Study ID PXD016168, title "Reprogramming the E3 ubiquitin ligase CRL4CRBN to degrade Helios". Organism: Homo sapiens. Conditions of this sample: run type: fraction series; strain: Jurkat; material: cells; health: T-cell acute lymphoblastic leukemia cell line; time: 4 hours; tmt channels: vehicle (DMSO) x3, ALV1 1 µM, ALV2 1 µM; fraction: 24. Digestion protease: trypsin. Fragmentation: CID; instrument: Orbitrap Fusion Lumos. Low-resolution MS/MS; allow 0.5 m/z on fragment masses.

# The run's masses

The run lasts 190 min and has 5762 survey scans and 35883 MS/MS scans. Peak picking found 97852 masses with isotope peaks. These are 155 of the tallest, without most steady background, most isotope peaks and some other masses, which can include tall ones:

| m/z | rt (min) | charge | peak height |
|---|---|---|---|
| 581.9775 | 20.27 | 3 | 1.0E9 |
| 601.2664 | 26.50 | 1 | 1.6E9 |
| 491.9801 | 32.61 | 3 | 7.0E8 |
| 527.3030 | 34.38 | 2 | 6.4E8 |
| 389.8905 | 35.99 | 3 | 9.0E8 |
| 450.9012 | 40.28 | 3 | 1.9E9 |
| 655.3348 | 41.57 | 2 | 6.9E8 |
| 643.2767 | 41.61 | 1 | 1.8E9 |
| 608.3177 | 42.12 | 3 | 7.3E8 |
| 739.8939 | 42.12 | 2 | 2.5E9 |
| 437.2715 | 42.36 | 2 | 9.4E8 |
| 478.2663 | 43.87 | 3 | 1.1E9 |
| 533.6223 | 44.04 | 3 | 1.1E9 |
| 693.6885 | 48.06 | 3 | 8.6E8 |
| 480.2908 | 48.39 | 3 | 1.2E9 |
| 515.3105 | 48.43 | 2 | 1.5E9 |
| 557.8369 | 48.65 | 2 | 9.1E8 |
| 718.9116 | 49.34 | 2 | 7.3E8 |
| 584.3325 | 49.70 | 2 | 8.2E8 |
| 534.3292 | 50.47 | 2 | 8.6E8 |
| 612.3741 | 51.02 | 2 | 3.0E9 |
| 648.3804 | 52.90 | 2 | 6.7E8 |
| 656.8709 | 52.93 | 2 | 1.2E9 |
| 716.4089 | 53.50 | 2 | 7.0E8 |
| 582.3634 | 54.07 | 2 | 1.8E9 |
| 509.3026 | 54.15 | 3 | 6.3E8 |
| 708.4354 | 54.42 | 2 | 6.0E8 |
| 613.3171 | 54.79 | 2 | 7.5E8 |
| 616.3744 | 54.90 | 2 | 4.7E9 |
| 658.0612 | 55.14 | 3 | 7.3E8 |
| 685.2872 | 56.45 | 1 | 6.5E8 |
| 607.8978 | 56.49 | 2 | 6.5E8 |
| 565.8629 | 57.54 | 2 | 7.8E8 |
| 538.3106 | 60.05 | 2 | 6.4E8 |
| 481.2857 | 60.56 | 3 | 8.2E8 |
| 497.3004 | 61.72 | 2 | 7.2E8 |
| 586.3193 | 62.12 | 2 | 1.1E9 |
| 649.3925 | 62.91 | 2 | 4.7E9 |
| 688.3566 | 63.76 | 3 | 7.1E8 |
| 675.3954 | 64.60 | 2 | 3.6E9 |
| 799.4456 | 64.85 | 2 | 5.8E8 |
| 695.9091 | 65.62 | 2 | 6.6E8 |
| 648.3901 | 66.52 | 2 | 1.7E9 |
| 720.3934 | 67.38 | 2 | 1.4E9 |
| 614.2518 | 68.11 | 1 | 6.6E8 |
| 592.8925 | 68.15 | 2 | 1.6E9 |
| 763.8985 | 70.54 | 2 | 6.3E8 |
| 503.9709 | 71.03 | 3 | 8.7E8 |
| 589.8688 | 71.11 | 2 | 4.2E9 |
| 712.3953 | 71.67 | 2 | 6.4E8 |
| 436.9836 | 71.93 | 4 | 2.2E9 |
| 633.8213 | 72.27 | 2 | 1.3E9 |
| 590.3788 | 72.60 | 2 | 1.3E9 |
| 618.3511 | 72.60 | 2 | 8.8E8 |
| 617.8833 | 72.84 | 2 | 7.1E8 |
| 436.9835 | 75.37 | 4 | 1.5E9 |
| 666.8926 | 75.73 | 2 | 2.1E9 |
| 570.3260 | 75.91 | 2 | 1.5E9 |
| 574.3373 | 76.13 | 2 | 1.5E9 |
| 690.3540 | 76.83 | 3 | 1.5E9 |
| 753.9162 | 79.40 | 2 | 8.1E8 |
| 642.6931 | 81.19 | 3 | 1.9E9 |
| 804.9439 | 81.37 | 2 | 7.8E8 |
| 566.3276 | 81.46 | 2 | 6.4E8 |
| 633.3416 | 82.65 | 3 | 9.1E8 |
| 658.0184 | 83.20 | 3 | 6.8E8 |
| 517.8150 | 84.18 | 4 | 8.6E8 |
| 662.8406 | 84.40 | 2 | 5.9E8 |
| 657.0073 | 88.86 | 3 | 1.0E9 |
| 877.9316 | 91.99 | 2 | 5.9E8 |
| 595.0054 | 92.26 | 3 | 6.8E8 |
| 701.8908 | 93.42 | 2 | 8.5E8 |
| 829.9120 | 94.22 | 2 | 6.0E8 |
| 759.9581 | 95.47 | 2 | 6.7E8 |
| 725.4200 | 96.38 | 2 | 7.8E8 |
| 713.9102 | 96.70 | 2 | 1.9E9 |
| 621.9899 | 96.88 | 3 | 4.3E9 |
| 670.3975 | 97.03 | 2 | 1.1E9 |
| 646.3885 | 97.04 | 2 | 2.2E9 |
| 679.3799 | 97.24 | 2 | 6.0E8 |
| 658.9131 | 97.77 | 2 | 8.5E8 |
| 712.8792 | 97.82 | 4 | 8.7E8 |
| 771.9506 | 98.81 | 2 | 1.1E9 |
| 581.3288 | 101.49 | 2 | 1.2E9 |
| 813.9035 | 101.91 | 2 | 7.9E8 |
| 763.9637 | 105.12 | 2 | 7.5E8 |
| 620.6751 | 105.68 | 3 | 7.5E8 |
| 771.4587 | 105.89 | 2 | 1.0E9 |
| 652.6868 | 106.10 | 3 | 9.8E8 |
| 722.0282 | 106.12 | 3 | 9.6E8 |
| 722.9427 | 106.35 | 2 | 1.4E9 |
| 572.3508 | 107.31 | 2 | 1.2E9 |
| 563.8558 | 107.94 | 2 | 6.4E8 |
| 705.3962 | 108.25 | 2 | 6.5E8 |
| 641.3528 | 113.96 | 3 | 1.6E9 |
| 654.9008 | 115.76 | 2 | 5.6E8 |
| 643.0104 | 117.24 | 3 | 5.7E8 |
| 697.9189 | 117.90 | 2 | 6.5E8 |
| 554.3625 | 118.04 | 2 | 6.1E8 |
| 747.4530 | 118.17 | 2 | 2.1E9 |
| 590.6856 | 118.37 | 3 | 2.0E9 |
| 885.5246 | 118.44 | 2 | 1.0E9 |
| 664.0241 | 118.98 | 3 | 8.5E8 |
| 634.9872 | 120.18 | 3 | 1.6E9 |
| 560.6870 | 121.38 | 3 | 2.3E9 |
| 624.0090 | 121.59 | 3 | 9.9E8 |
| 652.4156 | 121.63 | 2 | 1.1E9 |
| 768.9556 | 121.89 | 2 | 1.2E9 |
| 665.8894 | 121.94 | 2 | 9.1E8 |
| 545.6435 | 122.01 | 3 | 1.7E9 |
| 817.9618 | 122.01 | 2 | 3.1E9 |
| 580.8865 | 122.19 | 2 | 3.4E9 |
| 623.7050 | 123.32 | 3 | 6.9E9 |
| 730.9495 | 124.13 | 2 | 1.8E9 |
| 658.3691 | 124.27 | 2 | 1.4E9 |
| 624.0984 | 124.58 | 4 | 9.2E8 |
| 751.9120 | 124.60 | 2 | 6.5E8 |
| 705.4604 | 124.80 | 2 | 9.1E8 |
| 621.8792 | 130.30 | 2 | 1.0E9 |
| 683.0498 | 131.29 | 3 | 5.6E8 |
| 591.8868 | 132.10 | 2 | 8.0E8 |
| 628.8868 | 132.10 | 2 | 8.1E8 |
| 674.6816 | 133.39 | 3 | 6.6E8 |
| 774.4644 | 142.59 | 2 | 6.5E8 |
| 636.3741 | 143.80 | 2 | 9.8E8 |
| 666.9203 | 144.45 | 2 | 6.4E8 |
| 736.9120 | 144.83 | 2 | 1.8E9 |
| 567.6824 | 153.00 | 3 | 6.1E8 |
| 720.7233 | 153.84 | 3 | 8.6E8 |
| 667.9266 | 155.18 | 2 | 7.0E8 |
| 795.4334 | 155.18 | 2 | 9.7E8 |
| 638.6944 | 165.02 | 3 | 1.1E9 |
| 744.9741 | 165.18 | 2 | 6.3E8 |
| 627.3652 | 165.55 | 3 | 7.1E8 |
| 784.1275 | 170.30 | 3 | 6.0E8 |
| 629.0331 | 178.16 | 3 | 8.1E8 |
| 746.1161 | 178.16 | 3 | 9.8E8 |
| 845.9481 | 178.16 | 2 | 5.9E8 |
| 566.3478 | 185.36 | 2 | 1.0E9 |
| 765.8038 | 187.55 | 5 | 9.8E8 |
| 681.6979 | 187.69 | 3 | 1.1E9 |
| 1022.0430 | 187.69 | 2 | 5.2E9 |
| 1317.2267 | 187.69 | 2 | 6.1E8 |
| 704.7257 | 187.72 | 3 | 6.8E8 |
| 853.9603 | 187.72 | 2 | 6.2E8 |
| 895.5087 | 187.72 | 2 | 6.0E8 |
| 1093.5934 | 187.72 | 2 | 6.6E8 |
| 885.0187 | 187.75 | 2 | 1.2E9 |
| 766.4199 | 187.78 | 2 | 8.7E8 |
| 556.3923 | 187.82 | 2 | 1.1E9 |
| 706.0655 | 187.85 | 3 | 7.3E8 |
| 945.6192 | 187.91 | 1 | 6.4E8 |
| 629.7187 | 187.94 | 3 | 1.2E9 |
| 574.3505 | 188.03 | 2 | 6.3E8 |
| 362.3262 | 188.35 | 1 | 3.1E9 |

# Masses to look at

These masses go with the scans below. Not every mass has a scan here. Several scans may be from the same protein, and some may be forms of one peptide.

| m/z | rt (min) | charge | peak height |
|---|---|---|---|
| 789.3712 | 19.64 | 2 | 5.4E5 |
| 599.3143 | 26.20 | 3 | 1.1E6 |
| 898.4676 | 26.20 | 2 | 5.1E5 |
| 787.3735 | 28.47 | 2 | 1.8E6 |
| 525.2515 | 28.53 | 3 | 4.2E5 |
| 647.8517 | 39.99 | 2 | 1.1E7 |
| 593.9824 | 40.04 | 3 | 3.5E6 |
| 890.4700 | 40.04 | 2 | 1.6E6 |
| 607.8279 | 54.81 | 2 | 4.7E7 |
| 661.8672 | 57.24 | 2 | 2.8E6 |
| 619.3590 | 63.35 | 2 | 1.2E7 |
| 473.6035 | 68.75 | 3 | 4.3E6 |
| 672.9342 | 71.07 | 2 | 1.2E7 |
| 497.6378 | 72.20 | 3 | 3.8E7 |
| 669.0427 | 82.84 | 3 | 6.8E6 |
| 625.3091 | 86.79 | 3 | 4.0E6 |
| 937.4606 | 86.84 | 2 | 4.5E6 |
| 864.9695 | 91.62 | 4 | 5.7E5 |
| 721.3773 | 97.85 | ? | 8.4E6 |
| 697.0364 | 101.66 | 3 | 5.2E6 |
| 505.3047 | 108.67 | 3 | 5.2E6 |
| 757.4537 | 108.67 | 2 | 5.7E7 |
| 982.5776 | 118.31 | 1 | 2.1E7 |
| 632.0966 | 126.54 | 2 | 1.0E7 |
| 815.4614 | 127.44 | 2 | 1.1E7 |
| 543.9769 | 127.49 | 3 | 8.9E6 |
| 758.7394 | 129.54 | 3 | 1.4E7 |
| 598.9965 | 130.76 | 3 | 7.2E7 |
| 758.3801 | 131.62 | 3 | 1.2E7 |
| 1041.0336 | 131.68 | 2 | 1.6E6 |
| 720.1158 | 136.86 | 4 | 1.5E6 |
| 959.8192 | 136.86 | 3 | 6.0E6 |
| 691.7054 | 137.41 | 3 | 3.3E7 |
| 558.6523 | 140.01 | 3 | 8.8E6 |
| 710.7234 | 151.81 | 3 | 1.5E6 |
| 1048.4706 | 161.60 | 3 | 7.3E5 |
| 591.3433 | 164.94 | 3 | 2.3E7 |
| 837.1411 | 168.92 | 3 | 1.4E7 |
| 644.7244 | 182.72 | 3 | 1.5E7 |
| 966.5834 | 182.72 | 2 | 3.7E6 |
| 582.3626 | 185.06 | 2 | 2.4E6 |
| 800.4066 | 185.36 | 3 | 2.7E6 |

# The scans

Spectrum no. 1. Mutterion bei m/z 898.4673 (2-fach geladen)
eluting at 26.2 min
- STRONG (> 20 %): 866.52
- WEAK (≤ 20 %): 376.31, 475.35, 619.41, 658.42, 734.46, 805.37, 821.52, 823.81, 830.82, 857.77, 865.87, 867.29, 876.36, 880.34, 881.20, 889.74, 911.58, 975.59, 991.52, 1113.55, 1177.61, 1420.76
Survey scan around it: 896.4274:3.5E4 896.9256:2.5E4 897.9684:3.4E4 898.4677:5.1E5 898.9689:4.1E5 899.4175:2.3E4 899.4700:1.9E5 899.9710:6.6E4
Sequences that fit:
- [+229.1629]-ENGQM[+15.9949]AVSDGSVK[+229.1629] (0.99)
Protein: Neurobeachin-like protein 2 (NBEAL2, Q6ZNJ1)
Explained peaks:
| m/z | ion |
|---|---|
| 376.31 | y1 |
| 475.35 | y2 |
| 619.41 | y4 |
| 734.46 | y5 |
| 805.37 | b5 |
| 821.52 | y6 |
| 876.36 | b6 |
| 889.74 | precursor-H2O++ |
| 975.59 | b7 |
| 1177.61 | b9 |

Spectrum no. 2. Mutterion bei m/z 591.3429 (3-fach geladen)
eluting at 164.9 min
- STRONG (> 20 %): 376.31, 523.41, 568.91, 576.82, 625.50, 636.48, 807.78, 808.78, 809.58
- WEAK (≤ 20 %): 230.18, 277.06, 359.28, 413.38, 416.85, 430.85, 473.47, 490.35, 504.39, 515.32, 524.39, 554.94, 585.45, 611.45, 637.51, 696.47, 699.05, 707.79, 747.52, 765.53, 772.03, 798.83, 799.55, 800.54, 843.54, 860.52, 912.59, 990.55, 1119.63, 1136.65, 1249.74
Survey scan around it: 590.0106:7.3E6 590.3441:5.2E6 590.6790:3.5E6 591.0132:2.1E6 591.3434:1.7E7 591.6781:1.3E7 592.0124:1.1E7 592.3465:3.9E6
Sequences that fit:
- [+229.1629]-ERPTFFEIFK[+229.1629] (0.99)
Protein: Breast cancer type 2 susceptibility protein (BRCA2, P51587)
Explained peaks:
| m/z | ion |
|---|---|
| 359.28 | b1 |
| 376.31 | y1 |
| 430.85 | b5++ |
| 504.39 | b6++ |
| 515.32 | b2 |
| 523.41 | y2 |
| 524.39 | y2 13C |
| 568.91 | b7++ |
| 585.45 | precursor-H2O+++ |
| 625.50 | b8++ |
| 636.48 | y3 |
| 637.51 | y3 13C |
| 696.47 | b4-NH3 |
| 699.05 | b9++ |
| 707.79 | y9++ |
| 747.52 | y4-H2O |
| 765.53 | y4 |
| 843.54 | b5-NH3 |
| 860.52 | b5 |
| 912.59 | y5 |
| 990.55 | b6-NH3 |
| 1119.63 | b7-NH3 |
| 1136.65 | b7 |
| 1249.74 | b8 |

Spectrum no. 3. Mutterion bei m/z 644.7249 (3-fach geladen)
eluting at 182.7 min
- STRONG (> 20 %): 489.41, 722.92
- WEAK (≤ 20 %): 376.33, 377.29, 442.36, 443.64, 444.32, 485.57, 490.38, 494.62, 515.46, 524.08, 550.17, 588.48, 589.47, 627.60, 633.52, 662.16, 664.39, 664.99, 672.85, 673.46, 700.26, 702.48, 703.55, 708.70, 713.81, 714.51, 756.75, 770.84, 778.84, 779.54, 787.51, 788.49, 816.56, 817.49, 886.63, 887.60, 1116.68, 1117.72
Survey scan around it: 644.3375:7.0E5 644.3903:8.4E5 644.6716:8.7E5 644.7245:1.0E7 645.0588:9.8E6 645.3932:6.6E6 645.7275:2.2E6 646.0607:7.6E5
Sequences that fit:
- [+229.1629]-VIPTFVTENNVIK[+229.1629] (0.99)
Protein: Centriolar coiled-coil protein of 110 kDa (CCP110, O43303)
Explained peaks:
| m/z | ion |
|---|---|
| 376.33 | y1 |
| 377.29 | y1 13C |
| 442.36 | b2 |
| 485.57 | b7-H2O++ |
| 489.41 | y2 |
| 490.38 | y2 13C |
| 494.62 | b7++ |
| 588.48 | y3 |
| 589.47 | y3 13C |
| 672.85 | b10++ |
| 702.48 | y4 |
| 703.55 | y4 13C |
| 886.63 | b6 |
| 1116.68 | b8 |

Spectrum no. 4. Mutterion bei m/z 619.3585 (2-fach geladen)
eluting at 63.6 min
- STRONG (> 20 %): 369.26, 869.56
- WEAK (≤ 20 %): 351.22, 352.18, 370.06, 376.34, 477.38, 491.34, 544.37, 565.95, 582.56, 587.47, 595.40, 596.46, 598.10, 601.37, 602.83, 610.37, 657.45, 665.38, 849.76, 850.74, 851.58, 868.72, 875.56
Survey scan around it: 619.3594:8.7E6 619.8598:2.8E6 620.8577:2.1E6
Sequences that fit:
- [+229.1629]-SGGLLPDPPR (0.90)
Protein: YLP motif-containing protein 1 (YLPM1, P49750)
Explained peaks:
| m/z | ion |
|---|---|
| 351.22 | y3-H2O |
| 369.26 | y3 |
| 370.06 | y3 13C |
| 657.45 | b5 |
| 869.56 | b7 |

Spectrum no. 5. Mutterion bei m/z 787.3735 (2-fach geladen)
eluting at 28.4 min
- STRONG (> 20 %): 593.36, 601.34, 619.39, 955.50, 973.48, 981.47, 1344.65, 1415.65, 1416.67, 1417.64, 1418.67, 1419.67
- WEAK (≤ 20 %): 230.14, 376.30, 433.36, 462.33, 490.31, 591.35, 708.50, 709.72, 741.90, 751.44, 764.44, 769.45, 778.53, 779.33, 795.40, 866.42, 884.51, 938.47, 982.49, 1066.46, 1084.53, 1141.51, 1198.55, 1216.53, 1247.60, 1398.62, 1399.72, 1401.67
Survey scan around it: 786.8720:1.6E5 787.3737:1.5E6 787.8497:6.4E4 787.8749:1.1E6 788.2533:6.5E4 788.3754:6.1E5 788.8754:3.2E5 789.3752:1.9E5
Sequences that fit:
- [+229.1629]-PYEC[+57.0215]SDC[+57.0215]GK[+229.1629] (0.99)
Protein: Zinc finger protein 792 (ZNF792, Q3KQV3) (or a close relative)
Explained peaks:
| m/z | ion |
|---|---|
| 376.30 | y1 |
| 433.36 | y2 |
| 462.33 | a2 |
| 490.31 | b2 |
| 591.35 | a3 |
| 593.36 | y3 |
| 601.34 | b3-H2O |
| 619.39 | b3 |
| 708.50 | y4 |
| 751.44 | a4 |
| 778.53 | precursor-H2O++ |
| 795.40 | y5 |
| 866.42 | b5 |
| 938.47 | y6-NH3 |
| 955.50 | y6 |
| 981.47 | b6 |
| 982.49 | b6 13C |
| 1066.46 | y7-H2O |
| 1084.53 | y7 |
| 1141.51 | b7 |
| 1198.55 | b8 |
| 1247.60 | y8 |

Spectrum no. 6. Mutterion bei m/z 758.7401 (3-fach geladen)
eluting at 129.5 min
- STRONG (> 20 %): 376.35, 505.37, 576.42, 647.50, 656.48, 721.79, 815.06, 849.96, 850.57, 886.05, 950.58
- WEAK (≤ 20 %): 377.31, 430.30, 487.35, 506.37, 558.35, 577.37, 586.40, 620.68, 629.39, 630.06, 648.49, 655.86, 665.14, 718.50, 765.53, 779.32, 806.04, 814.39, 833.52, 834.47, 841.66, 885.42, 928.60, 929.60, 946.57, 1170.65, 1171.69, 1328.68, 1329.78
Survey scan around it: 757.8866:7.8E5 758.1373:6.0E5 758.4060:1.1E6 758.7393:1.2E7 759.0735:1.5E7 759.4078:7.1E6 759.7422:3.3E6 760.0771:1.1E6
Sequences that fit:
- [+229.1629]-TVTSFYNQSAIDAAAEK[+229.1629] (0.99)
Protein: Branched-chain alpha-ketoacid dehydrogenase kinase (BCKDK, O14874)
Explained peaks:
| m/z | ion |
|---|---|
| 376.35 | y1 |
| 377.31 | y1 13C |
| 430.30 | b2 |
| 487.35 | y2-H2O |
| 505.37 | y2 |
| 506.37 | y2 13C |
| 558.35 | y3-H2O |
| 576.42 | y3 |
| 577.37 | y3 13C |
| 647.50 | y4 |
| 648.49 | y4 13C |
| 655.86 | b10-H2O++ |
| 665.14 | b10++ or y11-H2O++ |
| 718.50 | y5 |
| 721.79 | b11++ |
| 765.53 | b5 |
| 779.32 | b12++ |
| 814.39 | b13++ |
| 833.52 | y6 |
| 834.47 | y6 13C |
| 849.96 | b14++ |
| 885.42 | b15++ |
| 946.57 | y7 |
| 1170.65 | b8 |
| 1328.68 | b10 |
| 1329.78 | y11-NH3 |

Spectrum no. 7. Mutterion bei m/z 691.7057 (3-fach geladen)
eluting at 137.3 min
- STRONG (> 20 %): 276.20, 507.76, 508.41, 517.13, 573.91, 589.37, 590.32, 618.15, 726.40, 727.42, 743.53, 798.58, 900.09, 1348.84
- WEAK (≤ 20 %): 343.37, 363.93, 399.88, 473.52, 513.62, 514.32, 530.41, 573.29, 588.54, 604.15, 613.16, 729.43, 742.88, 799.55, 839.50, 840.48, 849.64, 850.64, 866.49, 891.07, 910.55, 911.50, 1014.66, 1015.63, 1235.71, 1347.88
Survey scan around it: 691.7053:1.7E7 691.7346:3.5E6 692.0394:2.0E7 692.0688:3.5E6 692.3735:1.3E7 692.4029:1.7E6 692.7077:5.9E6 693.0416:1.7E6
Sequences that fit:
- [+229.1629]-VTTGPIFSMALHPSETR (0.90)
Protein: WD repeat-containing protein 76 (WDR76, Q9H967)
Explained peaks:
| m/z | ion |
|---|---|
| 276.20 | y2 |
| 343.37 | b5++ |
| 363.93 | y6++ |
| 399.88 | b6++ |
| 473.52 | b7++ |
| 517.13 | b8++ |
| 573.29 | b9-H2O++ |
| 588.54 | b4 |
| 589.37 | y5 |
| 590.32 | y5 13C |
| 618.15 | b10++ |
| 726.40 | y6 |
| 727.42 | y6 13C |
| 742.88 | b12++ |
| 743.53 | y13++ |
| 798.58 | b6 |
| 799.55 | b6 13C |
| 839.50 | y7 |
| 910.55 | y8 |
| 1014.66 | b8-H2O |
| 1347.88 | b11 |

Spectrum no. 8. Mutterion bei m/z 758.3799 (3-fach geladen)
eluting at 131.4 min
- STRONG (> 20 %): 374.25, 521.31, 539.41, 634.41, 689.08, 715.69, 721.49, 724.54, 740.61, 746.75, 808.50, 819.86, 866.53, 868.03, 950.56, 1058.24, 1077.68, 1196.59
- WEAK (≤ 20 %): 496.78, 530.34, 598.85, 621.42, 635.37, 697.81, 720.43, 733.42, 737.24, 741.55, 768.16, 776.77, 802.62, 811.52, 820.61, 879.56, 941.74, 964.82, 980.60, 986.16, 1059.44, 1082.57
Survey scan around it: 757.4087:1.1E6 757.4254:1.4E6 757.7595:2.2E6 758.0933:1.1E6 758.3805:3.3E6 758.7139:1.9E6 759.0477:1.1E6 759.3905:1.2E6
Sequences that fit:
- [+229.1629]-DYLSSATDNPTASSLFAQR (0.99)
Protein: Unconventional myosin-Ig (MYO1G, B0I1T2)
Explained peaks:
| m/z | ion |
|---|---|
| 374.25 | y3 |
| 521.31 | y4 |
| 530.34 | y10-H2O++ |
| 539.41 | y10++ |
| 598.85 | b9++ |
| 621.42 | b3 |
| 634.41 | y5 |
| 635.37 | y5 13C |
| 689.08 | b11-H2O++ |
| 697.81 | b11++ |
| 721.49 | y6 |
| 724.54 | b12-H2O++ |
| 733.42 | b12++ |
| 768.16 | b13-H2O++ |
| 776.77 | b13++ |
| 808.50 | y7 |
| 811.52 | b14-H2O++ |
| 866.53 | b6 |
| 868.03 | b15-H2O++ |
| 879.56 | y8 |
| 941.74 | b16-H2O++ |
| 950.56 | b16++ |
| 980.60 | y9 |
| 986.16 | b17++ |
| 1077.68 | y10 |
| 1082.57 | b8 |
| 1196.59 | b9 |

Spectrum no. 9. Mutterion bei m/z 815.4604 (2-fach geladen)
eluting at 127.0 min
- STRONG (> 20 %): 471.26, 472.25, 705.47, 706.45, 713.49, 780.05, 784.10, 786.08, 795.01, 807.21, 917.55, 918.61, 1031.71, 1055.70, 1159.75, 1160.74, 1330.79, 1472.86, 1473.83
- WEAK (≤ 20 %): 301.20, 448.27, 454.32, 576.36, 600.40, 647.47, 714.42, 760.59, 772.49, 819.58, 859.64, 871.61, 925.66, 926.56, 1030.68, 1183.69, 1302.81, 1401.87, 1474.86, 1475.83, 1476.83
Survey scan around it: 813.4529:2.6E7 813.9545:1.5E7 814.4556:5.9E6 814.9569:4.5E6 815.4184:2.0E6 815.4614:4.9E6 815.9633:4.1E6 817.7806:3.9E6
Sequences that fit:
- [+229.1629]-AFQELVLEPAQR (0.99)
Protein: Neurobeachin-like protein 2 (NBEAL2, Q6ZNJ1)
Explained peaks:
| m/z | ion |
|---|---|
| 301.20 | b1 |
| 448.27 | b2 |
| 454.32 | y4-NH3 or y8-H2O++ |
| 471.26 | y4 |
| 472.25 | y4 13C |
| 576.36 | b3 |
| 600.40 | y5 |
| 705.47 | b4 |
| 713.49 | y6 |
| 714.42 | y6 13C |
| 917.55 | b6 |
| 925.66 | y8 |
| 1030.68 | b7 |
| 1159.75 | b8 |

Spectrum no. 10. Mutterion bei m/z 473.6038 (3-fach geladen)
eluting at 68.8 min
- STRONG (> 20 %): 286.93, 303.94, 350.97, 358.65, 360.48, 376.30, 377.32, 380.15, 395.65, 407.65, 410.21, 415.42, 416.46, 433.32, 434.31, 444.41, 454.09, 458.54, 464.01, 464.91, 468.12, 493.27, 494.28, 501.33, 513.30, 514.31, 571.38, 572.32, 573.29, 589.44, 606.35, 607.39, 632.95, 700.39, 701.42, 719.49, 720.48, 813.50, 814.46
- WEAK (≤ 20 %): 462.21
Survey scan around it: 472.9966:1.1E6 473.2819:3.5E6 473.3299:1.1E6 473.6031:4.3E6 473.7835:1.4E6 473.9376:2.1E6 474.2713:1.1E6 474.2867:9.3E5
Sequences that fit:
- [+229.1629]-DVGAQILLHSH (0.99)
Protein: Cytosolic non-specific dipeptidase (CNDP2, Q96KP4)
Explained peaks:
| m/z | ion |
|---|---|
| 303.94 | y5++ |
| 350.97 | b5++ |
| 360.48 | y6++ |
| 380.15 | y3 |
| 464.01 | b7++ |
| 493.27 | y4 |
| 501.33 | b3 |
| 572.32 | b4 |
| 606.35 | y5 |
| 700.39 | b5 |
| 719.49 | y6 |
| 813.50 | b6 |

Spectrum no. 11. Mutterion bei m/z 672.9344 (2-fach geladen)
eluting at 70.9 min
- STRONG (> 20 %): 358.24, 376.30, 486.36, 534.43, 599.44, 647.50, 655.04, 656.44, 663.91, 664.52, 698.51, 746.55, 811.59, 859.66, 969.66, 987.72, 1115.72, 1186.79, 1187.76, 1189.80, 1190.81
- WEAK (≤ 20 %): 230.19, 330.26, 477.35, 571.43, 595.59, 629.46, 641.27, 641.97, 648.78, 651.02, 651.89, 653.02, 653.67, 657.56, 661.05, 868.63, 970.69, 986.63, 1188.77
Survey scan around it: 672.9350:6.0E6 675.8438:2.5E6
Sequences that fit:
- [+229.1629]-QQLVLGTK[+229.1629] (0.99)
Protein: Breast cancer type 2 susceptibility protein (BRCA2, P51587)
Explained peaks:
| m/z | ion |
|---|---|
| 330.26 | a1 |
| 358.24 | b1 |
| 376.30 | y1 |
| 477.35 | y2 |
| 486.36 | b2 |
| 534.43 | y3 |
| 571.43 | a3 |
| 599.44 | b3 |
| 629.46 | y4-H2O |
| 647.50 | y4 |
| 663.91 | precursor-H2O++ |
| 698.51 | b4 |
| 746.55 | y5 |
| 811.59 | b5 |
| 859.66 | y6 |
| 868.63 | b6 |
| 969.66 | b7 |
| 987.72 | y7 |

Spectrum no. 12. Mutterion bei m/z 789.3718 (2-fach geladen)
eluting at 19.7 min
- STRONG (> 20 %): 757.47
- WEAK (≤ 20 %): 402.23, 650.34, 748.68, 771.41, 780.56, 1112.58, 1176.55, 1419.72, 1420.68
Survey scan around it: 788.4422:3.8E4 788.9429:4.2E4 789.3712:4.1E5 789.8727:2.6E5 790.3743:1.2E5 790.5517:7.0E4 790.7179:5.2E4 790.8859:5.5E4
Sequences that fit:
- [+229.1629]-GDNM[+15.9949]YSC[+57.0215]EK[+229.1629] (0.60)
Protein: Ubiquitin carboxyl-terminal hydrolase 33 (USP33, Q8TEY7), if the peptide is right
Explained peaks:
| m/z | ion |
|---|---|
| 402.23 | b2 |
| 780.56 | precursor-H2O++ |
| 1176.55 | y7 |

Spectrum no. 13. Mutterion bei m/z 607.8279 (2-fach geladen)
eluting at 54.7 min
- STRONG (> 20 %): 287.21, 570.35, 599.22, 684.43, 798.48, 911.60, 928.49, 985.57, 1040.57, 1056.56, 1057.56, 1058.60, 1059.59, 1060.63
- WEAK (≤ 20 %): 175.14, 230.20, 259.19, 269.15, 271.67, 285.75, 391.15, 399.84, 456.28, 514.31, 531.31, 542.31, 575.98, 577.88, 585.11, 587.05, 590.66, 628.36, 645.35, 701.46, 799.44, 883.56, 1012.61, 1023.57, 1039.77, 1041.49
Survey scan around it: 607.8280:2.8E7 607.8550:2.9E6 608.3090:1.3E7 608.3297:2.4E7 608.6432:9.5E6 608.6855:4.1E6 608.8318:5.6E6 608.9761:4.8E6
Sequences that fit:
- [+229.1629]-GPWNNLER (0.99)
Protein: Protein mono-ADP-ribosyltransferase PARP10 (PARP10, Q53GL7)
Explained peaks:
| m/z | ion |
|---|---|
| 175.14 | y1 |
| 259.19 | a1 |
| 287.21 | b1 |
| 514.31 | y4-NH3 |
| 531.31 | y4 |
| 542.31 | a3 |
| 570.35 | b3 |
| 599.22 | precursor-H2O++ |
| 628.36 | y5-NH3 |
| 645.35 | y5 |
| 684.43 | b4 |
| 798.48 | b5 |
| 799.44 | b5 13C |
| 883.56 | a6 |
| 911.60 | b6 |
| 928.49 | y7 |
| 1012.61 | a7 |
| 1023.57 | b7-NH3 |
| 1040.57 | b7 |
| 1041.49 | b7 13C |

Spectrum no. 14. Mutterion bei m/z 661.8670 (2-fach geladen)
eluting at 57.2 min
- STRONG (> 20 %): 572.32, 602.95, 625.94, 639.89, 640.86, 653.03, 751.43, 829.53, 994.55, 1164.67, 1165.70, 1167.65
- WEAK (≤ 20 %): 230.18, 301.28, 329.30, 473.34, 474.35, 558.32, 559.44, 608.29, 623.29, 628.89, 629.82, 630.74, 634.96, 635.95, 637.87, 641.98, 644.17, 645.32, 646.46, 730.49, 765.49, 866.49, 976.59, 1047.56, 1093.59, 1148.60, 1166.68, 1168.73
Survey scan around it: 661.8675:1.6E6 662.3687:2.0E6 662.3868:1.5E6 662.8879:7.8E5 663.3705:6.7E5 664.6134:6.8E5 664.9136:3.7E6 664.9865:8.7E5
Sequences that fit:
- [+229.1629]-VGADGTVFATR (0.99)
Protein: Cadherin-4 (CDH4, P55283)
Explained peaks:
| m/z | ion |
|---|---|
| 301.28 | a1 |
| 329.30 | b1 |
| 572.32 | b4 |
| 653.03 | precursor-H2O++ |
| 730.49 | b6 |
| 751.43 | y7 |
| 829.53 | b7 |
| 866.49 | y8 |
| 976.59 | b8 |
| 994.55 | y10 |
| 1047.56 | b9 |
| 1148.60 | b10 |

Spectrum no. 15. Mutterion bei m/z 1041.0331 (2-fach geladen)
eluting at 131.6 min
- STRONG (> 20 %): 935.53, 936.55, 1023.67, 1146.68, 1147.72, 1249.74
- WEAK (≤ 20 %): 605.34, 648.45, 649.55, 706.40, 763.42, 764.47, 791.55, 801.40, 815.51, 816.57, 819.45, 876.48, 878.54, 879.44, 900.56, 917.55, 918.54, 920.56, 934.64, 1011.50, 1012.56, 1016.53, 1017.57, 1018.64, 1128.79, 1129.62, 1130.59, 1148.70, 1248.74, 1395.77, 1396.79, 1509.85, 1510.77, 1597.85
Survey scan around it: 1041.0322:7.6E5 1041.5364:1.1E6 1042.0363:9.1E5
Sequences that fit:
- ELLESNFTLVGDDGTNK[+229.1629] (0.99)
Protein: PAT complex subunit CCDC47 (CCDC47, Q96A33)
Explained peaks:
| m/z | ion |
|---|---|
| 648.45 | y4 |
| 649.55 | y4 13C |
| 763.42 | y5 |
| 764.47 | y5 13C |
| 815.51 | b7-H2O |
| 878.54 | y6 |
| 879.44 | y6 13C |
| 917.55 | y7-H2O or b8-NH3 |
| 934.64 | b8 |
| 935.53 | y7 |
| 1016.53 | y8-H2O |
| 1017.57 | y8-NH3 |
| 1018.64 | y8-NH3 13C |
| 1128.79 | b10-H2O |
| 1129.62 | b10-NH3 |
| 1130.59 | b10-NH3 13C |
| 1146.68 | b10 |
| 1147.72 | y9 |
| 1148.70 | y9 13C |
| 1248.74 | y10 |
| 1395.77 | y11 |
| 1509.85 | y12 |
| 1510.77 | y12 13C |

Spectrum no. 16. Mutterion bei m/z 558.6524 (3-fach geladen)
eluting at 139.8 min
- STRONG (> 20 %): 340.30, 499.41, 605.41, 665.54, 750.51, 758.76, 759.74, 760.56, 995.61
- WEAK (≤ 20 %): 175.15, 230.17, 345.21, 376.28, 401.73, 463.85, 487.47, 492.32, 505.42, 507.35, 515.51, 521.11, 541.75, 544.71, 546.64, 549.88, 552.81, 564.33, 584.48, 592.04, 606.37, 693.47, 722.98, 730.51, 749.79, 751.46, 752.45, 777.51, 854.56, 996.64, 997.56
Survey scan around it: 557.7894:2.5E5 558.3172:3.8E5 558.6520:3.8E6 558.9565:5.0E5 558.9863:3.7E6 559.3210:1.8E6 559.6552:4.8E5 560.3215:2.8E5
Sequences that fit:
- [+229.1629]-DFLFQDFK[+229.1629]R (0.99)
Protein: Unconventional myosin-Ig (MYO1G, B0I1T2)
Explained peaks:
| m/z | ion |
|---|---|
| 175.15 | y1 |
| 340.30 | y3++ |
| 345.21 | b1 |
| 492.32 | b2 |
| 552.81 | precursor-H2O+++ |
| 592.04 | y7++ |
| 605.41 | b3 |
| 606.37 | b3 13C |
| 665.54 | y8++ |
| 750.51 | b8++ |
| 752.45 | b4 |
| 777.51 | y4-NH3 |
| 995.61 | b6 |
| 996.64 | b6 13C |

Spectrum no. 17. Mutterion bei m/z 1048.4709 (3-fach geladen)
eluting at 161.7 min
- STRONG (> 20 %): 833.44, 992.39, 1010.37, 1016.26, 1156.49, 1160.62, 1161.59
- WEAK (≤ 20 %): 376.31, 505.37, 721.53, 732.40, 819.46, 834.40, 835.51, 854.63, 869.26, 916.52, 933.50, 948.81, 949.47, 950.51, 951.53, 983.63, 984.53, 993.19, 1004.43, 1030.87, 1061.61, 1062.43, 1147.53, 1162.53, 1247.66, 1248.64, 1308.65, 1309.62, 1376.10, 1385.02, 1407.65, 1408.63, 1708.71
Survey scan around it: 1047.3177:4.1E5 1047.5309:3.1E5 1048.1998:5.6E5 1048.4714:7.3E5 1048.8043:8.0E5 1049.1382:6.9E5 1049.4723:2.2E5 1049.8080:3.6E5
Sequences that fit:
- [+229.1629]-QQMDTPMVSC[+57.0215]GNEQFLDNS[+79.9663]FEK[+229.1629] (0.98)
Protein: Centriolar coiled-coil protein of 110 kDa (CCP110, O43303)
Explained peaks:
| m/z | ion |
|---|---|
| 376.31 | y1 |
| 505.37 | y2 |
| 721.53 | y4-H3PO4 |
| 732.40 | b4 |
| 819.46 | y4 |
| 833.44 | b5 |
| 834.40 | b5 13C |
| 854.63 | b13++ |
| 869.26 | y12++ |
| 916.52 | y5-NH3 |
| 933.50 | y5 |
| 948.81 | y13++ |
| 950.51 | y6-H3PO4 |
| 951.53 | y6-H3PO4 13C |
| 983.63 | y14-H2O++ or b15-NH3++ |
| 992.39 | y14++ or b15++ |
| 1016.26 | precursor-H3PO4+++ |
| 1061.61 | b7 |
| 1062.43 | b7 13C |
| 1156.49 | y17++ |
| 1160.62 | b8 |
| 1161.59 | y7 |
| 1162.53 | y7 13C |
| 1247.66 | b9 |
| 1248.64 | b9 13C |
| 1308.65 | y8 |
| 1407.65 | b10 |
| 1408.63 | b10 13C |

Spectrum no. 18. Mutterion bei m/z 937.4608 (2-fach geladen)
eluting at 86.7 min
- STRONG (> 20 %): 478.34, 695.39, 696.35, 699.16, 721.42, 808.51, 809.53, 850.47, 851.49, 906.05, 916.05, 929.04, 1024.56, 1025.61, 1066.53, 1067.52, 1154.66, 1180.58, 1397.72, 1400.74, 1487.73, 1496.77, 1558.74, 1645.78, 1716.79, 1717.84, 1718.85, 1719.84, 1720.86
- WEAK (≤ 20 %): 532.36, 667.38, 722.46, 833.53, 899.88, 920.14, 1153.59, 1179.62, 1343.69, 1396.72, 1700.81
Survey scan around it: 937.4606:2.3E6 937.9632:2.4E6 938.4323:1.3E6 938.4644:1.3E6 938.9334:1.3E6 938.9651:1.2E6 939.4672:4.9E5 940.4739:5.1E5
Sequences that fit:
- [+229.1629]-SASGYLTDENEVGFR (0.90)
Protein: Breast cancer type 2 susceptibility protein (BRCA2, P51587)
Explained peaks:
| m/z | ion |
|---|---|
| 478.34 | y4 |
| 532.36 | b4 |
| 667.38 | a5 |
| 695.39 | b5 |
| 721.42 | y6 |
| 722.46 | y6 13C |
| 808.51 | b6 |
| 833.53 | y7-NH3 |
| 850.47 | y7 |
| 1024.56 | b8 |
| 1066.53 | y9 |
| 1153.59 | b9 |
| 1179.62 | y10 |
| 1396.72 | b11 |

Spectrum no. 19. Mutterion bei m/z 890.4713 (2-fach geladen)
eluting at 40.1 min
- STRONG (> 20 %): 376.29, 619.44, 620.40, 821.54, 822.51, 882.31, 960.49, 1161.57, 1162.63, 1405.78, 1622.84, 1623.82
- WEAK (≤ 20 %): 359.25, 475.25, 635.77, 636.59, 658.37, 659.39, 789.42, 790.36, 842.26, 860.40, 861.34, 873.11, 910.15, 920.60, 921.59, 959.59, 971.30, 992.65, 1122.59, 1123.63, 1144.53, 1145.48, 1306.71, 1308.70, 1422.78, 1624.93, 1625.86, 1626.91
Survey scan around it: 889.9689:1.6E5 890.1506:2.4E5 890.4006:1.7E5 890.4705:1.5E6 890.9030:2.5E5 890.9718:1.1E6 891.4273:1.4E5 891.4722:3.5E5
Relative to scan 1, the neutral mass is about 15.99 Da lighter. Recurring here: that scan's y1, y2, y4 and y6. Shifted by that mass: that scan's b5 to 789.42, b6 to 860.40, b7 to 959.59, b9 to 1161.57.
Sequences that fit:
- [+229.1629]-ENGQMAVSDGSVK[+229.1629] (0.99)
Protein: Neurobeachin-like protein 2 (NBEAL2, Q6ZNJ1)
Explained peaks:
| m/z | ion |
|---|---|
| 359.25 | b1 |
| 376.29 | y1 |
| 475.25 | y2 |
| 619.44 | y4 |
| 658.37 | b4 |
| 789.42 | b5 |
| 821.54 | y6 |
| 860.40 | b6 |
| 882.31 | precursor-NH3++ |
| 920.60 | y7 |
| 921.59 | y7 13C |
| 959.59 | b7 |
| 1122.59 | y9 |
| 1144.53 | b9-NH3 |
| 1161.57 | b9 |

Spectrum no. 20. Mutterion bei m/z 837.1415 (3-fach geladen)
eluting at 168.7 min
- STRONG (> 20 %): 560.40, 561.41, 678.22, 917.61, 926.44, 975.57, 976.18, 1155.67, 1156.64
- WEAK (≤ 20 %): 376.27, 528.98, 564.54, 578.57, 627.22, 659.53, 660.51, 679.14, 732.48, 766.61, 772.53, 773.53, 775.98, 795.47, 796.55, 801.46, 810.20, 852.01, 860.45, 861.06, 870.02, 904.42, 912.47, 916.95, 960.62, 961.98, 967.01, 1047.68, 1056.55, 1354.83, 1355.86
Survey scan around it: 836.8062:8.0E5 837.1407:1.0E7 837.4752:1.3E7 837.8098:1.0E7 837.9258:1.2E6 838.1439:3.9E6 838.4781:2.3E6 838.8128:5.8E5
Sequences that fit:
- [+229.1629]-LSSWHTDVPPISSTLVPSK[+229.1629] (0.99)
Protein: Centrosomal protein of 97 kDa (CEP97, Q8IW35)
Explained peaks:
| m/z | ion |
|---|---|
| 376.27 | y1 |
| 528.98 | b7++ |
| 560.40 | y3 |
| 561.41 | y3 13C |
| 578.57 | b8++ |
| 659.53 | y4 |
| 660.51 | y4 13C |
| 678.22 | y11++ |
| 766.61 | b12-H2O++ |
| 772.53 | y5 |
| 773.53 | y5 13C |
| 860.45 | b14-H2O++ |
| 926.44 | b15++ |
| 960.62 | y7 |
| 975.57 | b16++ |
| 1047.68 | y8 |
| 1056.55 | b7 |
| 1155.67 | b8 |
| 1354.83 | y11 |

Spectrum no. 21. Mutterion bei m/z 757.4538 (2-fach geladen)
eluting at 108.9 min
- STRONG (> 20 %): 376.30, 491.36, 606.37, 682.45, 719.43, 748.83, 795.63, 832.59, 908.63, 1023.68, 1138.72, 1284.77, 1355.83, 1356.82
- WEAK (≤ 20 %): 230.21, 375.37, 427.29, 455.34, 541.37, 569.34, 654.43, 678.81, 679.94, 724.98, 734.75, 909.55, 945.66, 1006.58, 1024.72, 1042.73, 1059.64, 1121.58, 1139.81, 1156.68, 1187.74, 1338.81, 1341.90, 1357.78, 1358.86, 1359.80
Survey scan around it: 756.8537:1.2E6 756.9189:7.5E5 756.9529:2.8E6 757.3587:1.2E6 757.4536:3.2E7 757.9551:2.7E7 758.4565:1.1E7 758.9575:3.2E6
Sequences that fit:
- [+229.1629]-PQNLLIDDK[+229.1629] (0.99)
Protein: Cyclin-dependent kinase 1 (CDK1, P06493)
Explained peaks:
| m/z | ion |
|---|---|
| 376.30 | y1 |
| 427.29 | a2 |
| 455.34 | b2 |
| 491.36 | y2 |
| 541.37 | a3 |
| 569.34 | b3 |
| 606.37 | y3 |
| 654.43 | a4 |
| 682.45 | b4 |
| 719.43 | y4 |
| 748.83 | precursor-H2O++ |
| 795.63 | b5 |
| 832.59 | y5 |
| 908.63 | b6 |
| 909.55 | b6 13C |
| 945.66 | y6 |
| 1006.58 | b7-NH3 |
| 1023.68 | b7 |
| 1024.72 | b7 13C |
| 1042.73 | y7-NH3 |
| 1059.64 | y7 |
| 1121.58 | b8-NH3 |
| 1138.72 | b8 |
| 1139.81 | b8 13C |
| 1187.74 | y8 |

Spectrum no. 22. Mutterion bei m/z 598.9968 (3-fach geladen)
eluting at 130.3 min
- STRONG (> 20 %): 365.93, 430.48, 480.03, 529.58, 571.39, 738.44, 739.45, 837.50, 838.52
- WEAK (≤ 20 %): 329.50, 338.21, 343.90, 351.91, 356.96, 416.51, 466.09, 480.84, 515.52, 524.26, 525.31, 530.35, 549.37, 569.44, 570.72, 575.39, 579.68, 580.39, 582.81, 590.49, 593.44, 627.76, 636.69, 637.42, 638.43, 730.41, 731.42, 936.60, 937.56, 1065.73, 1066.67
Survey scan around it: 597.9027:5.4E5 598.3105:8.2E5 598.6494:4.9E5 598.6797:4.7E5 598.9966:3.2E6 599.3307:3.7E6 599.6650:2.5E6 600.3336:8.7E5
Sequences that fit:
- [+229.1629]-VYTHEVVTLWYR (0.99)
Protein: Cyclin-dependent kinase 1 (CDK1, P06493)
Explained peaks:
| m/z | ion |
|---|---|
| 338.21 | y2 |
| 365.93 | b4++ |
| 430.48 | b5++ |
| 480.03 | b6++ |
| 524.26 | y3 |
| 529.58 | b7++ |
| 575.39 | b3-H2O |
| 636.69 | b9++ |
| 637.42 | y4 |
| 638.43 | y4 13C |
| 730.41 | b4 |
| 738.44 | y5 |
| 837.50 | y6 |
| 936.60 | y7 |
| 1065.73 | y8 |

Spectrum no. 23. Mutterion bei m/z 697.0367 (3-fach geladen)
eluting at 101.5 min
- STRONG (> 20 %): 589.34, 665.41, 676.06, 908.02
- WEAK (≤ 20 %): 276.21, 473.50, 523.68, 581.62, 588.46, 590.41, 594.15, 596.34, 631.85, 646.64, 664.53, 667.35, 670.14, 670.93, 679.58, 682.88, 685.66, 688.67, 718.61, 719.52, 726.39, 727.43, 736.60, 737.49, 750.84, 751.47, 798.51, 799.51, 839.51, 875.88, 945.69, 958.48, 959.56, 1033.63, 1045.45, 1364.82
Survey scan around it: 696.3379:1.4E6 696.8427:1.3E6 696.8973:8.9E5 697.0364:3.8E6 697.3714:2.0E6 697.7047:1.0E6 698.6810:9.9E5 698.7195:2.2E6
Against scan 7, the neutral mass is about 15.99 Da heavier. Recurring here: scan 7's b4, b6, b7++, y2, y5, y6 and y7. Shifted by that mass, divided by the ion's charge: scan 7's b12++ to 750.84.
Sequences that fit:
- [+229.1629]-VTTGPIFSM[+15.9949]ALHPSETR (0.99)
Protein: WD repeat-containing protein 76 (WDR76, Q9H967)
Explained peaks:
| m/z | ion |
|---|---|
| 276.21 | y2 |
| 473.50 | b7++ |
| 588.46 | b4 |
| 589.34 | y5 |
| 646.64 | y11++ |
| 667.35 | b5-H2O |
| 685.66 | b5 |
| 726.39 | y6 |
| 727.43 | y6 13C |
| 750.84 | b12++ |
| 798.51 | b6 |
| 839.51 | y7 |
| 945.69 | b7 |

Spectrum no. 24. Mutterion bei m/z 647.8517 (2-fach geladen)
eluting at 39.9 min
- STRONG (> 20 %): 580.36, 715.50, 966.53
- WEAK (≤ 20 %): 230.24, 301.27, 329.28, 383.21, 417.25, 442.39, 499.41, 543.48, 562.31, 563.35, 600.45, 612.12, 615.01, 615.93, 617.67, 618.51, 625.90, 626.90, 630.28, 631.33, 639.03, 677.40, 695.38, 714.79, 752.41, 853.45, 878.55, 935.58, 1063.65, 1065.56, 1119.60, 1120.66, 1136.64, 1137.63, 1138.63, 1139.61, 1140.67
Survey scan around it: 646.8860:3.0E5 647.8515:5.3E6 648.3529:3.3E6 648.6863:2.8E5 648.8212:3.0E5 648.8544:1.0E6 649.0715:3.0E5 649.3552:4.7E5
Sequences that fit:
- [+229.1629]-VLTGDYGQGR (0.99)
Protein: Protein mono-ADP-ribosyltransferase PARP10 (PARP10, Q53GL7)
Explained peaks:
| m/z | ion |
|---|---|
| 301.27 | a1 |
| 329.28 | b1 |
| 417.25 | y4 |
| 442.39 | b2 |
| 543.48 | b3 |
| 563.35 | y5-NH3 |
| 580.36 | y5 |
| 600.45 | b4 |
| 639.03 | precursor-H2O++ |
| 677.40 | y6-H2O |
| 715.50 | b5 |
| 752.41 | y7 |
| 853.45 | y8 |
| 878.55 | b6 |
| 935.58 | b7 |
| 966.53 | y9 |
| 1063.65 | b8 |
| 1120.66 | b9 |

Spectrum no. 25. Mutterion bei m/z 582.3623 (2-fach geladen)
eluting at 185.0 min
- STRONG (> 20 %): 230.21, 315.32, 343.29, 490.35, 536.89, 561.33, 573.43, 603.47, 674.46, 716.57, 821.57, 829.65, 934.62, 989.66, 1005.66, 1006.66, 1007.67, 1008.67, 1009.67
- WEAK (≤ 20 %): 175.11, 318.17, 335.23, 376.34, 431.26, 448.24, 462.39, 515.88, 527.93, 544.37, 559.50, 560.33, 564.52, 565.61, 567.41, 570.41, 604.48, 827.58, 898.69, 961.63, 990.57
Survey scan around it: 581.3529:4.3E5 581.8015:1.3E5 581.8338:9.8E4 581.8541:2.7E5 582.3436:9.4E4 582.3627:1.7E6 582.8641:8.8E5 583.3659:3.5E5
Sequences that fit:
- [+229.1629]-LFIILC[+57.0215]R (0.99)
Protein: Neurobeachin-like protein 2 (NBEAL2, Q6ZNJ1)
Explained peaks:
| m/z | ion |
|---|---|
| 175.11 | y1 |
| 315.32 | a1 |
| 318.17 | y2-NH3 |
| 335.23 | y2 |
| 343.29 | b1 |
| 431.26 | y3-NH3 |
| 448.24 | y3 |
| 462.39 | a2 |
| 490.35 | b2 |
| 544.37 | y4-NH3 |
| 561.33 | y4 |
| 573.43 | precursor-H2O++ |
| 603.47 | b3 |
| 604.48 | b3 13C |
| 674.46 | y5 |
| 716.57 | b4 |
| 821.57 | y6 |
| 829.65 | b5 |
| 961.63 | a6 |
| 989.66 | b6 |
| 990.57 | b6 13C |

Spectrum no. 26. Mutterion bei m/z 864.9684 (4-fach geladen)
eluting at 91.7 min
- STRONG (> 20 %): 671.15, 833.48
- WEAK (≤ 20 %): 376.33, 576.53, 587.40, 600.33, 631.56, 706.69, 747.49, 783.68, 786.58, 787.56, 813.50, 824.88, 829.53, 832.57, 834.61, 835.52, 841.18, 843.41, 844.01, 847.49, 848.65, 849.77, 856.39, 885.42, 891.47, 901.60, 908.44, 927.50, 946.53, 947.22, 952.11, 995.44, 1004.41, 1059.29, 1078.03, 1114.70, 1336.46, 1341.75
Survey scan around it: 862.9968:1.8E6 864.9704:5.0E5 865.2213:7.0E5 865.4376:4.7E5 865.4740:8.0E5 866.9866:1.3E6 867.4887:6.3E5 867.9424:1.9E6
Sequences that fit:
- [+229.1629]-RSEAEEAITSFN[+0.9840]GHK[+229.1629]PPGSSEPITVK[+229.1629] (0.80)
Protein: ELAV-like protein 1 (ELAVL1, Q15717), if the peptide is right
Explained peaks:
| m/z | ion |
|---|---|
| 376.33 | y1 |
| 576.53 | y3 |
| 587.40 | b14+++ |
| 631.56 | y14+++ |
| 671.15 | y11++ |
| 706.69 | b15+++ |
| 783.68 | b12++ |
| 786.58 | y5 |
| 787.56 | y5 13C |
| 849.77 | y12++ |
| 891.47 | b21+++ |
| 946.53 | y14++ |
| 1004.41 | y15++ |
| 1059.29 | b15++ |
| 1078.03 | y16++ |
| 1336.46 | b21++ |

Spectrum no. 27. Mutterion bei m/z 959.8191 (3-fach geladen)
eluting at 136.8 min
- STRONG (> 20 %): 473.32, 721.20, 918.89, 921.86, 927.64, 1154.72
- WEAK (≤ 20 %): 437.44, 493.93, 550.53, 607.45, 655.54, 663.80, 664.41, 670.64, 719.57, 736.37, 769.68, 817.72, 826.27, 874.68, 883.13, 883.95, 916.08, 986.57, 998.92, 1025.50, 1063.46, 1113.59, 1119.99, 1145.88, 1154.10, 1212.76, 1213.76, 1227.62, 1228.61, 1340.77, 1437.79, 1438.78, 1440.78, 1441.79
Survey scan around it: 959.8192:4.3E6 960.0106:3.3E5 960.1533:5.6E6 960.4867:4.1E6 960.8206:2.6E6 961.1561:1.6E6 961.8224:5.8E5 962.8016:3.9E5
Sequences that fit:
- [+229.1629]-TSSAC[+57.0215]HILINNPINAC[+57.0215]ELS[+79.9663]PK[+229.1629] (0.95)
Protein: Centriolar coiled-coil protein of 110 kDa (CCP110, O43303)
Explained peaks:
| m/z | ion |
|---|---|
| 437.44 | b6++ |
| 473.32 | y2 |
| 493.93 | b7++ |
| 550.53 | b8++ |
| 655.54 | y4-H3PO4 |
| 663.80 | b10++ |
| 670.64 | y10-H3PO4++ |
| 719.57 | y10++ |
| 721.20 | b11++ |
| 769.68 | b12++ |
| 826.27 | b13++ |
| 883.13 | b14++ |
| 918.89 | b15++ |
| 927.64 | precursor-H3PO4+++ |
| 986.57 | b7 |
| 998.92 | b16++ |
| 1025.50 | y6-NH3 |
| 1063.46 | b17++ |
| 1113.59 | y7 |
| 1119.99 | b18++ |
| 1154.10 | b19-H3PO4++ |
| 1212.76 | b9 |
| 1227.62 | y8 |
| 1228.61 | y8 13C |
| 1340.77 | y9 |
| 1437.79 | y10 |
| 1438.78 | y10 13C |
| 1440.78 | b11 |

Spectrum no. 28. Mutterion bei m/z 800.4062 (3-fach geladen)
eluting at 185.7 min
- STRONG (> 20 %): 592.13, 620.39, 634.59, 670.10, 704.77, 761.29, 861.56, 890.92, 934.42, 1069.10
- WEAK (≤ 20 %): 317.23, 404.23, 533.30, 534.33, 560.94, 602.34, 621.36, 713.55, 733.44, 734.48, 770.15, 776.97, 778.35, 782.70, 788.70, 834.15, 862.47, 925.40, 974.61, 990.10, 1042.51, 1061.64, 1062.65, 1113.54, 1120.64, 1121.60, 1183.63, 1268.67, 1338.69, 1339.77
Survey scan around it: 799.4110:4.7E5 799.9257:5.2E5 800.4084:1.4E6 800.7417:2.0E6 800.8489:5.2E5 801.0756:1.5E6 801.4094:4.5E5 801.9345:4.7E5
Sequences that fit:
- [+229.1629]-NISENADFFASLQLSESAAR (0.99)
Protein: WD repeat-containing protein 76 (WDR76, Q9H967)
Explained peaks:
| m/z | ion |
|---|---|
| 317.23 | y3 |
| 404.23 | y4 |
| 533.30 | y5 |
| 534.33 | y5 13C |
| 560.94 | b8++ |
| 602.34 | y6-H2O |
| 620.39 | y6 |
| 621.36 | y6 13C |
| 634.59 | b9++ |
| 670.10 | b10++ |
| 713.55 | b11++ |
| 733.44 | y7 |
| 734.48 | y7 13C |
| 761.29 | b12-H2O++ |
| 770.15 | b12++ |
| 834.15 | b13++ |
| 861.56 | y8 |
| 862.47 | y8 13C |
| 890.92 | b14++ |
| 934.42 | b15++ |
| 974.61 | y9 |
| 1042.51 | b17++ |
| 1061.64 | y10 |
| 1113.54 | b19++ |
| 1120.64 | b8 |
| 1338.69 | b10 |
| 1339.77 | b10 13C |

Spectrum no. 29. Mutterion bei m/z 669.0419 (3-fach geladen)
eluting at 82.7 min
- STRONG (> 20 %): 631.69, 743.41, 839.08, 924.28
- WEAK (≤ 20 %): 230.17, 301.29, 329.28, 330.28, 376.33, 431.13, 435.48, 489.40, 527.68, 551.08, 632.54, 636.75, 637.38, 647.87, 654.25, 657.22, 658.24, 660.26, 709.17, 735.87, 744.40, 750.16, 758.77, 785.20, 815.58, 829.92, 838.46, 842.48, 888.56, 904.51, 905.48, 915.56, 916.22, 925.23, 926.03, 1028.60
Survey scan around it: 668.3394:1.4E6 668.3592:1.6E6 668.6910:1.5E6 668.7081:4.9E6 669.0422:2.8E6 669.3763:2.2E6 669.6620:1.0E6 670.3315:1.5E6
Sequences that fit: unknown

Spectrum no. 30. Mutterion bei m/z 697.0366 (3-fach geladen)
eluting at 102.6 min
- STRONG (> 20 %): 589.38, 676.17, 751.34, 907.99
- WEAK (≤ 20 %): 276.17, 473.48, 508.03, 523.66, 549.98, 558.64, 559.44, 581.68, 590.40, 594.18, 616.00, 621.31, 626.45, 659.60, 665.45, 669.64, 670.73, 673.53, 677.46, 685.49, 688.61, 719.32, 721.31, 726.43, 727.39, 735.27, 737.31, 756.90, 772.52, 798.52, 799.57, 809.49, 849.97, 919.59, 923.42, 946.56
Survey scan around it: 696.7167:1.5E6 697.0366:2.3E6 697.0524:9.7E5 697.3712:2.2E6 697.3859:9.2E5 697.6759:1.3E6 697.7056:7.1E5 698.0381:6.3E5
Same precursor as scan 23. The peaks in common include that scan's b5, b6, b7++, y2, y5 and y6.
Sequences that fit:
- [+229.1629]-VTTGPIFSM[+15.9949]ALHPSETR (0.90)
Protein: WD repeat-containing protein 76 (WDR76, Q9H967)
Explained peaks:
| m/z | ion |
|---|---|
| 276.17 | y2 |
| 473.48 | b7++ |
| 508.03 | b8-H2O++ |
| 589.38 | y5 |
| 673.53 | b11-H2O++ |
| 685.49 | b5 |
| 726.43 | y6 |
| 751.34 | y13++ or b12++ |
| 798.52 | b6 |

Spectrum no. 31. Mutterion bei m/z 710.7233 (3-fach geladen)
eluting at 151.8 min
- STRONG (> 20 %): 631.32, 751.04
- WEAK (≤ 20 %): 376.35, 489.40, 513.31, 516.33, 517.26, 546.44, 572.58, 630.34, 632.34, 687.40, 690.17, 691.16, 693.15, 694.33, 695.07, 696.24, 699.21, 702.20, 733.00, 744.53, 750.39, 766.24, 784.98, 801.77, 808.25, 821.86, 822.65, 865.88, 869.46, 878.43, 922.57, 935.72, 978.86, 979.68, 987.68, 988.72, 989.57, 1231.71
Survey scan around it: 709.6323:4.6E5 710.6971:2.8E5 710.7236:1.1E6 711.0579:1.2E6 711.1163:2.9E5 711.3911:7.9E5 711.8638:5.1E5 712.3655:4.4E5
Sequences that fit:
- [+229.1629]-NGDDLRQDMLTLQIIR (0.98)
Protein: Phosphatidylinositol 4,5-bisphosphate 3-kinase catalytic subunit alpha isoform (PIK3CA, P42336)
Explained peaks:
| m/z | ion |
|---|---|
| 516.33 | b3 |
| 517.26 | b3 13C |
| 572.58 | b8++ |
| 631.32 | b4 |
| 632.34 | b4 13C |
| 744.53 | b5 |
| 750.39 | y12++ |
| 808.25 | y13++ |
| 978.86 | b15++ |
| 987.68 | y8 |
| 988.72 | y8 13C |

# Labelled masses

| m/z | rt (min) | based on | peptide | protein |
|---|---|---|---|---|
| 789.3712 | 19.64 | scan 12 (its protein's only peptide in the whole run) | [+229.1629]-GDNM[+15.9949]YSC[+57.0215]EK[+229.1629] (uncertain) | USP33, if the peptide is right (rests on one peptide) |
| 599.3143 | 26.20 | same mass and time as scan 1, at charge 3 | [+229.1629]-ENGQM[+15.9949]AVSDGSVK[+229.1629] | NBEAL2 |
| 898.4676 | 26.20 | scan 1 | [+229.1629]-ENGQM[+15.9949]AVSDGSVK[+229.1629] | NBEAL2 |
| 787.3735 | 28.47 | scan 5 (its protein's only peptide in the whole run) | [+229.1629]-PYEC[+57.0215]SDC[+57.0215]GK[+229.1629] | ZNF792 (or a close relative) (rests on one peptide) |
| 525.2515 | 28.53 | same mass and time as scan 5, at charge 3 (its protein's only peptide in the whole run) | [+229.1629]-PYEC[+57.0215]SDC[+57.0215]GK[+229.1629] | ZNF792 (or a close relative) (rests on one peptide) |
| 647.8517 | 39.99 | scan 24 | [+229.1629]-VLTGDYGQGR | PARP10 |
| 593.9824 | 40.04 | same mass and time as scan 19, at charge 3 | [+229.1629]-ENGQMAVSDGSVK[+229.1629] | NBEAL2 |
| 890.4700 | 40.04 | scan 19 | [+229.1629]-ENGQMAVSDGSVK[+229.1629] | NBEAL2 |
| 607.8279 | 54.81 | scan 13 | [+229.1629]-GPWNNLER | PARP10 |
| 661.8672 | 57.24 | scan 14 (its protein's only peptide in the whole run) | [+229.1629]-VGADGTVFATR | CDH4 (rests on one peptide) |
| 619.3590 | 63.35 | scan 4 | [+229.1629]-SGGLLPDPPR | YLPM1 |
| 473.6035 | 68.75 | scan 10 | [+229.1629]-DVGAQILLHSH | CNDP2 |
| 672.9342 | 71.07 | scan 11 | [+229.1629]-QQLVLGTK[+229.1629] | BRCA2 |
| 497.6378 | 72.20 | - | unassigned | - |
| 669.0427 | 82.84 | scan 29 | unassigned | - |
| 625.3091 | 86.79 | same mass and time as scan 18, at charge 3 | [+229.1629]-SASGYLTDENEVGFR | BRCA2 |
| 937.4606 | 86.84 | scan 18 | [+229.1629]-SASGYLTDENEVGFR | BRCA2 |
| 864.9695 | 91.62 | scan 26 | [+229.1629]-RSEAEEAITSFN[+0.9840]GHK[+229.1629]PPGSSEPITVK[+229.1629] (uncertain) | ELAVL1, if the peptide is right |
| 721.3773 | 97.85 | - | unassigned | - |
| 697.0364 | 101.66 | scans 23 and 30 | [+229.1629]-VTTGPIFSM[+15.9949]ALHPSETR | WDR76 |
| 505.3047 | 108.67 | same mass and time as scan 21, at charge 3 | [+229.1629]-PQNLLIDDK[+229.1629] | CDK1 |
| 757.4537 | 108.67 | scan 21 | [+229.1629]-PQNLLIDDK[+229.1629] | CDK1 |
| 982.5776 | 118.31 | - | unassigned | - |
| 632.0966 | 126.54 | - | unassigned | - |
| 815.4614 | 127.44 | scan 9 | [+229.1629]-AFQELVLEPAQR | NBEAL2 |
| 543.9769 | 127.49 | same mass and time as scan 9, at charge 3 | [+229.1629]-AFQELVLEPAQR | NBEAL2 |
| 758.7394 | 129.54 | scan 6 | [+229.1629]-TVTSFYNQSAIDAAAEK[+229.1629] | BCKDK |
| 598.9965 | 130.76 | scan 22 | [+229.1629]-VYTHEVVTLWYR | CDK1 |
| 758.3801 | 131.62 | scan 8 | [+229.1629]-DYLSSATDNPTASSLFAQR | MYO1G |
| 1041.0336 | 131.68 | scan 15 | ELLESNFTLVGDDGTNK[+229.1629] | CCDC47 |
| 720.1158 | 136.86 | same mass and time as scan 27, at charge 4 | [+229.1629]-TSSAC[+57.0215]HILINNPINAC[+57.0215]ELS[+79.9663]PK[+229.1629] | CCP110 |
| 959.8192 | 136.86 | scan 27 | [+229.1629]-TSSAC[+57.0215]HILINNPINAC[+57.0215]ELS[+79.9663]PK[+229.1629] | CCP110 |
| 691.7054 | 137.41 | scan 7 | [+229.1629]-VTTGPIFSMALHPSETR | WDR76 |
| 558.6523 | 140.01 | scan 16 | [+229.1629]-DFLFQDFK[+229.1629]R | MYO1G |
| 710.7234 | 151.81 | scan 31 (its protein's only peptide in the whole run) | [+229.1629]-NGDDLRQDMLTLQIIR | PIK3CA (rests on one peptide) |
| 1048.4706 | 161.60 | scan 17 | [+229.1629]-QQMDTPMVSC[+57.0215]GNEQFLDNS[+79.9663]FEK[+229.1629] | CCP110 |
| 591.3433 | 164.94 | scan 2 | [+229.1629]-ERPTFFEIFK[+229.1629] | BRCA2 |
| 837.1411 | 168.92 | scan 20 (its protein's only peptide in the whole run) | [+229.1629]-LSSWHTDVPPISSTLVPSK[+229.1629] | CEP97 (rests on one peptide) |
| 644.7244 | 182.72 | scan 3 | [+229.1629]-VIPTFVTENNVIK[+229.1629] | CCP110 |
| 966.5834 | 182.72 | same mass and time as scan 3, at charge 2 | [+229.1629]-VIPTFVTENNVIK[+229.1629] | CCP110 |
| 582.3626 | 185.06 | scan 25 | [+229.1629]-LFIILC[+57.0215]R | NBEAL2 |
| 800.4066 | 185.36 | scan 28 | [+229.1629]-NISENADFFASLQLSESAAR | WDR76 |

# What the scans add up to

- Scans 1, 9, 19 and 25: 3 peptides of Neurobeachin-like protein 2 (NBEAL2, Q6ZNJ1). These scans cover residues 84-90, 215-227 and 1765-1776 of its 2754 residues.
- Scans 2, 11 and 18: 3 peptides of Breast cancer type 2 susceptibility protein (BRCA2, P51587). These scans cover residues 7-16, 1203-1217 and 2163-2170 of its 3418 residues.
- Scans 3, 17 and 27: 3 peptides of Centriolar coiled-coil protein of 110 kDa (CCP110, O43303). These scans cover residues 343-355, 382-402 and 562-583 of its 1012 residues.
- Scans 7, 23, 28 and 30: 2 peptides of WD repeat-containing protein 76 (WDR76, Q9H967). These scans cover residues 169-188 and 311-327 of its 626 residues.
- Scans 8 and 16: 2 peptides of Unconventional myosin-Ig (MYO1G, B0I1T2). These scans cover residues 537-545 and 838-856 of its 1018 residues.
- Scans 13 and 24: 2 peptides of Protein mono-ADP-ribosyltransferase PARP10 (PARP10, Q53GL7). These scans cover residues 815-822 and 948-957 of its 1025 residues.
- Scans 21 and 22: 2 peptides of Cyclin-dependent kinase 1 (CDK1, P06493). These scans cover residues 131-139 and 159-170 of its 297 residues.